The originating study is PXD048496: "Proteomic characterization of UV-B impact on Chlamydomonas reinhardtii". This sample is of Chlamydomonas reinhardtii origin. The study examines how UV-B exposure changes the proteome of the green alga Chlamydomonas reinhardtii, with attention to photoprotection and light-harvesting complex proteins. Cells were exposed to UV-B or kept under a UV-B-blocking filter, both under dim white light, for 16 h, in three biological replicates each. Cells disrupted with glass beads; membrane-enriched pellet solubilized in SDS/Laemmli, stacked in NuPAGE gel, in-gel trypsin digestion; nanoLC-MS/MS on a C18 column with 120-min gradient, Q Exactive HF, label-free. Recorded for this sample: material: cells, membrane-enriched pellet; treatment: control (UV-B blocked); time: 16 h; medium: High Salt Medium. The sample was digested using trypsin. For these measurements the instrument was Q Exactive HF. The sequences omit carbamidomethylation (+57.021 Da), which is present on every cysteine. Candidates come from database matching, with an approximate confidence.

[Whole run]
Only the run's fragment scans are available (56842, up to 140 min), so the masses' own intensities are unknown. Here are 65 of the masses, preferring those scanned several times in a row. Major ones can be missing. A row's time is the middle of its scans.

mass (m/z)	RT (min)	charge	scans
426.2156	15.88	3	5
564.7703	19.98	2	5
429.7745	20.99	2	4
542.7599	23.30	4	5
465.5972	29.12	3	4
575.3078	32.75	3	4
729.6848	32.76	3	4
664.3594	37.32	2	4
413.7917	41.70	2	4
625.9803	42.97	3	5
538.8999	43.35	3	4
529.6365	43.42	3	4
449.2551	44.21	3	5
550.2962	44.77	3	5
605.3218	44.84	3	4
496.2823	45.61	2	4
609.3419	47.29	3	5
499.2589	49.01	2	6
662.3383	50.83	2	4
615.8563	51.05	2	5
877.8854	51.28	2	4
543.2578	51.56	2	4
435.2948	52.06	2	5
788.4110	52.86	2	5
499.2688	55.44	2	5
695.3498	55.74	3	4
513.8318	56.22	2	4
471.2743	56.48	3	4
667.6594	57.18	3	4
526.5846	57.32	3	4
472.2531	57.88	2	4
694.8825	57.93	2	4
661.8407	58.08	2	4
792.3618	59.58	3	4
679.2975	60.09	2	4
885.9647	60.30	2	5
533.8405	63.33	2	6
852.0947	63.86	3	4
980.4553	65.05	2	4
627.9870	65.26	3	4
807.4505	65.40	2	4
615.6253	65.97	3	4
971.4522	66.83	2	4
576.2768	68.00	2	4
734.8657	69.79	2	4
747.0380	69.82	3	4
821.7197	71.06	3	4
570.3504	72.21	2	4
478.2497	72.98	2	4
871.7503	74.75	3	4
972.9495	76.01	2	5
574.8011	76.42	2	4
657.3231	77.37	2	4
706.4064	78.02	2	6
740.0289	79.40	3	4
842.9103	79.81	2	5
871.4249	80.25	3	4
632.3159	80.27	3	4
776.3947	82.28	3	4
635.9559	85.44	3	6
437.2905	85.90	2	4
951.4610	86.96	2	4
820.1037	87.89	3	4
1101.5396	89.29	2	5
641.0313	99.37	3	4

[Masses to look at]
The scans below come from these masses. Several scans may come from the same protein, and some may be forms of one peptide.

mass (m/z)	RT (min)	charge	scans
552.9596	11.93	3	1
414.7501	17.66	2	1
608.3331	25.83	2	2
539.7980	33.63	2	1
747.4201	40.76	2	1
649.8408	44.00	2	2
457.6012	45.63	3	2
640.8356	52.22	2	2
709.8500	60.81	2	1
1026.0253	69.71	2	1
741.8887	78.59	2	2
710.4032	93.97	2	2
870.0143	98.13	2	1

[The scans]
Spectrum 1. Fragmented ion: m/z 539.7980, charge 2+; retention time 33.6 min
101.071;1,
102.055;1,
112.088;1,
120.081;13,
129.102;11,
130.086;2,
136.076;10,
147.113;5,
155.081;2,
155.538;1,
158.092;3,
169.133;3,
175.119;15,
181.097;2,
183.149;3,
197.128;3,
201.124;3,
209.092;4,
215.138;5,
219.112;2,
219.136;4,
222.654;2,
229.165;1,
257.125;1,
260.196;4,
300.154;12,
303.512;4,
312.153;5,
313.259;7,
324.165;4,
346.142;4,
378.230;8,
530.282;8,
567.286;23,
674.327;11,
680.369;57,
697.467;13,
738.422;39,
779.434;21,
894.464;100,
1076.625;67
Putative IDs:
* ALDVLTQYR	99%
From: Small ribosomal subunit protein mS23 (CHLRE_12g530500v5, A8IW03)
Identified fragments: {"175.119": "y1", "567.286": "y4", "680.369": "y5", "779.434": "y6", "894.464": "y7", "300.154": "b3", "158.092": "y1-NH3", "197.128": "int(LT-H2O)", "215.138": "int(LT)", "101.071": "Imm-Q", "112.088": "Imm-R-NH3", "136.076": "Imm-Y"}

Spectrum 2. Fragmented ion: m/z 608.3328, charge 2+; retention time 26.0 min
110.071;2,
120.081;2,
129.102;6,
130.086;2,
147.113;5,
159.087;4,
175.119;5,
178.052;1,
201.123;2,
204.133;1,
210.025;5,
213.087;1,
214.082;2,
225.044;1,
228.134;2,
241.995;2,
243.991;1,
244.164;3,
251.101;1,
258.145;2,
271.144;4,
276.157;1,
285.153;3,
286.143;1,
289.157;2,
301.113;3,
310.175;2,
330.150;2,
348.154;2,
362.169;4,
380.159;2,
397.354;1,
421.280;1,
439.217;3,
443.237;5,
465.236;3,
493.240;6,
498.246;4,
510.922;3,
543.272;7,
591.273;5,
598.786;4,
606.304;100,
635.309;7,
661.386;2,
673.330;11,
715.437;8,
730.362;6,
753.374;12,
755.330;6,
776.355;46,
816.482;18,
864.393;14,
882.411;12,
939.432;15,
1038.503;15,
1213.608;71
Putative IDs:
* DANVTGITLSPK	65%
From: Cyanobacterial-type MPBQ/MSBQ methyltransferase (CHLRE_14g624350v5, Q6WEE4), if the peptide is right
Identified fragments: {"147.113": "y1", "244.164": "y2", "715.437": "y7", "816.482": "y8", "301.113": "b3", "129.102": "y1-H2O", "130.086": "y1-NH3"}

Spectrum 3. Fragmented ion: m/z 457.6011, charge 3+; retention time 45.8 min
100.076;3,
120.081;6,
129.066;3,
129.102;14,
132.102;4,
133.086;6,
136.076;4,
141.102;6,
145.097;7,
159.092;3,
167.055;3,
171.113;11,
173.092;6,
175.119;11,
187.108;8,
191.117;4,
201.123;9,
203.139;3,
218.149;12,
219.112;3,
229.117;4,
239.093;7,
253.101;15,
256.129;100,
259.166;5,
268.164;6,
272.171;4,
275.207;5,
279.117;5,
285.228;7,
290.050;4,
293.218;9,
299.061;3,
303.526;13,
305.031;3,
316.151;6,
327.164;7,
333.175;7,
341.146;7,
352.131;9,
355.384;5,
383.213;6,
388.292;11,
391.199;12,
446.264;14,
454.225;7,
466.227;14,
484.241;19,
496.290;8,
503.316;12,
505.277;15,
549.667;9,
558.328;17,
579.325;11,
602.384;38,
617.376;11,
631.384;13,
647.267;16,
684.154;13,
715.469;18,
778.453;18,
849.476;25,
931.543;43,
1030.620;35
Putative IDs:
* ATPAVSEIVDKLK	99%
From: Uncharacterized protein (CHLRE_13g581650v5, A0A2K3D0E8)
Identified fragments: {"388.292": "y3", "503.316": "y4", "602.384": "y5", "715.469": "y6", "931.543": "y8", "1030.620": "y9", "173.092": "b2", "129.102": "y1-H2O", "145.097": "a2", "268.164": "int(PAV)", "316.151": "int(VSE)", "484.241": "int(PAVSE)"}

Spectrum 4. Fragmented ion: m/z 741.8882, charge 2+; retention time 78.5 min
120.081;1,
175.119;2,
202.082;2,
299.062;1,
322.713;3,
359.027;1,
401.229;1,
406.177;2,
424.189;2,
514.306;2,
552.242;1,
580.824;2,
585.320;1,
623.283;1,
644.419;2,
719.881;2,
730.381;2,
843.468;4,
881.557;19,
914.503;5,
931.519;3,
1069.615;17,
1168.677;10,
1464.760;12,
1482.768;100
Putative IDs:
* [+27.9949]-FFTQATDIISRR	40%
From: Photosystem I reaction center subunit VI, chloroplastic (PSAH, P13352), if the peptide is right
Identified fragments: {"175.119": "y1", "644.419": "y5", "931.519": "y8", "580.824": "y10++", "424.189": "b3", "552.242": "b4", "623.283": "b5", "401.229": "y3-NH3", "514.306": "y4-NH3", "843.468": "y7-NH3", "914.503": "y8-NH3", "406.177": "b3-H2O", "1482.768": "precursor", "120.081": "Imm-F"}

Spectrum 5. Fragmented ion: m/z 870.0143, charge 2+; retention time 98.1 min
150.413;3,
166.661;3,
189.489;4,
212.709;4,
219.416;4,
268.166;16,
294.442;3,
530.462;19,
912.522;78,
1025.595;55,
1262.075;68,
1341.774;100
Putative IDs:
* ITALPAFLPTLANLQR	60%
From: Disease resistance R13L4/SHOC-2-like LRR domain-containing protein (CHLRE_12g503600v5, A0A2K3D326), if the peptide is right
Identified fragments: {"912.522": "y8", "1025.595": "b10", "268.166": "b3-H2O"}

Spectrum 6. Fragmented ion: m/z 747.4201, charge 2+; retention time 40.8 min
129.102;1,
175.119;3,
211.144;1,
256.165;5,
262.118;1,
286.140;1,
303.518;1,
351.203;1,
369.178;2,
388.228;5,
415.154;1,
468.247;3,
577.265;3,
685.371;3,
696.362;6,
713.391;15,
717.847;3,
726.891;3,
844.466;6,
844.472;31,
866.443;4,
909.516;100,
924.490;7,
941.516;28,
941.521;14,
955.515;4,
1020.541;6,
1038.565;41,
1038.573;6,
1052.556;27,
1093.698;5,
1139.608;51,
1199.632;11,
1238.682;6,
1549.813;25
Putative IDs:
* GVVVTEPVPIDVNR	99%
From: Uncharacterized protein (CHLRE_16g649350v5, A0A2K3CST8)
Identified fragments: {"175.119": "y1", "388.228": "y3", "713.391": "y6", "909.516": "y8", "1038.565": "y9", "1139.608": "y10", "1238.682": "y11", "256.165": "b3", "696.362": "y6-NH3", "1020.541": "y9-H2O", "129.102": "a2", "211.144": "int(PI)"}
Probably co-isolated: GFGAVEGAPPGVFPGAAAGPGGNKR [z=3] - b3 262.118, y7 685.371, y12 1052.556, y13 1199.632

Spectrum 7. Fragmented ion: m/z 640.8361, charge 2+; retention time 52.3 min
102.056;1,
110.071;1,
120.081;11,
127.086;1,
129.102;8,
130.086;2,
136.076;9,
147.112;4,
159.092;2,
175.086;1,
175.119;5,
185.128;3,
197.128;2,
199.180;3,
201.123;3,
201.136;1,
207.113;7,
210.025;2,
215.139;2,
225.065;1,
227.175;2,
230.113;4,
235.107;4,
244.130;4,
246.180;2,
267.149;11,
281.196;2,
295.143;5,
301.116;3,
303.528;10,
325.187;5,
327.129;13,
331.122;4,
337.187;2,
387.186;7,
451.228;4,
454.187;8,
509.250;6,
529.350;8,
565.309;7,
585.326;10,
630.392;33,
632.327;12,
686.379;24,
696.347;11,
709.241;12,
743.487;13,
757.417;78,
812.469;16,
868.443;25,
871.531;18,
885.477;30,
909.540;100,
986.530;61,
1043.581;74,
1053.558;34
Putative IDs:
* FFTQATD[-18.0106]IISR	65%
* FFTQATDIIS[-18.0106]R	20%
Positional isomers that this scan does not fully resolve.
From: Photosystem I reaction center subunit VI, chloroplastic (PSAH, P13352)
Identified fragments (top candidate): {"175.119": "y1", "585.326": "y5", "686.379": "y6", "757.417": "y7", "885.477": "y8", "986.530": "y9", "295.143": "b2", "696.347": "b6", "868.443": "y8-NH3", "267.149": "a2", "632.327": "precursor-NH3++", "120.081": "Imm-F"}

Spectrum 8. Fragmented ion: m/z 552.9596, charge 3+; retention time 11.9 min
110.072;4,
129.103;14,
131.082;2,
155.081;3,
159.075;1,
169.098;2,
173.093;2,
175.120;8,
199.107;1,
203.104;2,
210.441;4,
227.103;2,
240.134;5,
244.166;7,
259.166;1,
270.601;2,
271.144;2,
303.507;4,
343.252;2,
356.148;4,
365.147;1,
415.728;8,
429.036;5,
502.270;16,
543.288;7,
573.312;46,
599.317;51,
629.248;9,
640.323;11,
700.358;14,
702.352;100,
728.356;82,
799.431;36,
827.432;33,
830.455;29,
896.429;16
Putative IDs:
* RVEVDEVKEANAAAR	99%
From: Cyclin-like domain-containing protein (CHLRE_14g632783v5, A0A2K3CYT7)
Identified fragments: {"175.120": "y1", "502.270": "y5", "573.312": "y6", "702.352": "y7", "830.455": "y8", "415.728": "y8++", "599.317": "b5", "728.356": "b6", "827.432": "b7", "799.431": "a7"}

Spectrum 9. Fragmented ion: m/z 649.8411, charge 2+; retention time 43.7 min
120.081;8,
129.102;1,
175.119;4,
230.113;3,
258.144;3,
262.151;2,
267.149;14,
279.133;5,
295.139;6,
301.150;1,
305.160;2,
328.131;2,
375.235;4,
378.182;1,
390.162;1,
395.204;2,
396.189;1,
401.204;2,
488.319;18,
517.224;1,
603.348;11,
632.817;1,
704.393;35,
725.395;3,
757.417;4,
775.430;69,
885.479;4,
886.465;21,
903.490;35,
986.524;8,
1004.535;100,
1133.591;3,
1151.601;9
Putative IDs:
* FFTQATDIISR	99%
From: Photosystem I reaction center subunit VI, chloroplastic (PSAH, P13352)
Identified fragments: {"175.119": "y1", "262.151": "y2", "375.235": "y3", "488.319": "y4", "603.348": "y5", "704.393": "y6", "775.430": "y7", "903.490": "y8", "1004.535": "y9", "1151.601": "y10", "295.139": "b2", "396.189": "b3", "757.417": "y7-H2O", "885.479": "y8-H2O", "886.465": "y8-NH3", "986.524": "y9-H2O", "1133.591": "y10-H2O", "378.182": "b3-H2O", "267.149": "a2", "230.113": "int(TQ)", "301.150": "int(TQA)", "401.204": "int(ATDI)", "120.081": "Imm-F"}

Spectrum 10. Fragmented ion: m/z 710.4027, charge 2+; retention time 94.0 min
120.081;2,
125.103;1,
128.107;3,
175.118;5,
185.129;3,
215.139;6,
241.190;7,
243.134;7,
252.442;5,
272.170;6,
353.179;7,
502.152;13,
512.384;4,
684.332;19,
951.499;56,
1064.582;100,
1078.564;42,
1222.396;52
Putative IDs:
* ELILGFNTFLPR	90%
From: Histone deacetylase interacting domain-containing protein (CHLRE_03g180800v5, A0A2K3DXQ9)
Identified fragments: {"175.118": "y1", "272.170": "y2", "951.499": "y8", "1064.582": "y9", "243.134": "b2", "215.139": "a2", "120.081": "Imm-F"}

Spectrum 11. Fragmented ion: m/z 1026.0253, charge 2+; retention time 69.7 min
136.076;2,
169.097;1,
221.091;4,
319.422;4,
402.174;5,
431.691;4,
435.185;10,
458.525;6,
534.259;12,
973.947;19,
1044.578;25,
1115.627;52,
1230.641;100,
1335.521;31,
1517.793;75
Putative IDs:
* GYVDVSTVDAATSQAVAAAVR	90%
From: 2-hydroxy-3-oxopropionate reductase (CHLRE_06g278148v5, A0A2K3DP15)
Identified fragments: {"1044.578": "y11", "1115.627": "y12", "1230.641": "y13", "1517.793": "y16", "221.091": "b2", "435.185": "b4", "534.259": "b5", "136.076": "Imm-Y"}

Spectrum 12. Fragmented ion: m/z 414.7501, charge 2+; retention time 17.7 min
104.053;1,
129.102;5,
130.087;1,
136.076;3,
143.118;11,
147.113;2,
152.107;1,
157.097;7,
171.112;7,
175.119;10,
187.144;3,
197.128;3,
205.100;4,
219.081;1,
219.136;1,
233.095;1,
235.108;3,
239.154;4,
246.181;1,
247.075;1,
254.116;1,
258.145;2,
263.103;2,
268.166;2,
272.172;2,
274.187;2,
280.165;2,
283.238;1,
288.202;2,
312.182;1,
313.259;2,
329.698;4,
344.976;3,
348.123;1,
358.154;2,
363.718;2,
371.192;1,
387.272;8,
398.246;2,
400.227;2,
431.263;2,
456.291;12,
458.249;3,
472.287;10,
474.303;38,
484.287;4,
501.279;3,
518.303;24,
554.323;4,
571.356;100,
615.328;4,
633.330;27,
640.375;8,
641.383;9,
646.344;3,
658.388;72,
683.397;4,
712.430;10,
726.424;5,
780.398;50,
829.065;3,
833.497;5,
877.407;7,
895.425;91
Putative IDs:
* GLSPSLVR	99%
From: Uncharacterized protein (CHLRE_01g000900v5, A0A2K3E4Q3)
Identified fragments: {"175.119": "y1", "274.187": "y2", "387.272": "y3", "474.303": "y4", "571.356": "y5", "658.388": "y6", "329.698": "y6++", "171.112": "b2", "258.145": "b3", "456.291": "y4-H2O", "640.375": "y6-H2O", "143.118": "a2"}

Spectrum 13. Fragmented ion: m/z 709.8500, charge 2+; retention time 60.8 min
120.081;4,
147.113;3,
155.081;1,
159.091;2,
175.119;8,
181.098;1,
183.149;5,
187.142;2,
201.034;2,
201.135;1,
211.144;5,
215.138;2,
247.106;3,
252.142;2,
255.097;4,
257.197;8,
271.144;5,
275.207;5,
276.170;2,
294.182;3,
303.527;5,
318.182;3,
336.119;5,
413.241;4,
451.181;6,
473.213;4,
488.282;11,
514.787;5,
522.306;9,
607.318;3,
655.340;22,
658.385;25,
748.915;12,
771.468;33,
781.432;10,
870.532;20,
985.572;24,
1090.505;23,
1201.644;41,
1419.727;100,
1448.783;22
Putative IDs:
* GCSEDVLGILAER	99%
From: AAA+ ATPase domain-containing protein (CHLRE_17g739752v5, A0A2K3CRM9)
Identified fragments: {"175.119": "y1", "488.282": "y4", "658.385": "y6", "771.468": "y7", "870.532": "y8", "985.572": "y9", "1201.644": "y11"}

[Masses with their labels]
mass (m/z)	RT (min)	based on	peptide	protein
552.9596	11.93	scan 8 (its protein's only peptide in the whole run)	RVEVDEVKEANAAAR	Cyclin-like domain-containing protein (A0A2K3CYT7) (rests on one peptide)
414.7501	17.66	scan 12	GLSPSLVR	Uncharacterized protein (A0A2K3E4Q3)
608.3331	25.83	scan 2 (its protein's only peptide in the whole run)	DANVTGITLSPK (uncertain)	Cyanobacterial-type MPBQ/MSBQ methyltransferase (Q6WEE4), if the peptide is right (rests on one peptide)
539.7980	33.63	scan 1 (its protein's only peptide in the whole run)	ALDVLTQYR	Small ribosomal subunit protein mS23 (A8IW03) (rests on one peptide)
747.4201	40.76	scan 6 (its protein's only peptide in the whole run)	GVVVTEPVPIDVNR	Uncharacterized protein (A0A2K3CST8) (rests on one peptide)
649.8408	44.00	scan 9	FFTQATDIISR	PSAH
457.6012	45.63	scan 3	ATPAVSEIVDKLK	Uncharacterized protein (A0A2K3D0E8)
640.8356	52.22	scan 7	FFTQATD[-18.0106]IISR (site uncertain)	PSAH
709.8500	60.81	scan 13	GCSEDVLGILAER	AAA+ ATPase domain-containing protein (A0A2K3CRM9)
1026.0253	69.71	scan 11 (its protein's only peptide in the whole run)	GYVDVSTVDAATSQAVAAAVR	2-hydroxy-3-oxopropionate reductase (A0A2K3DP15) (rests on one peptide)
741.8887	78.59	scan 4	[+27.9949]-FFTQATDIISRR (only a guess)	PSAH, if the peptide is right
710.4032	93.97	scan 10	ELILGFNTFLPR	Histone deacetylase interacting domain-containing protein (A0A2K3DXQ9)
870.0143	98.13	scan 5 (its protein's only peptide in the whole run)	ITALPAFLPTLANLQR (uncertain)	Disease resistance R13L4/SHOC-2-like LRR domain-containing protein (A0A2K3D326), if the peptide is right (rests on one peptide)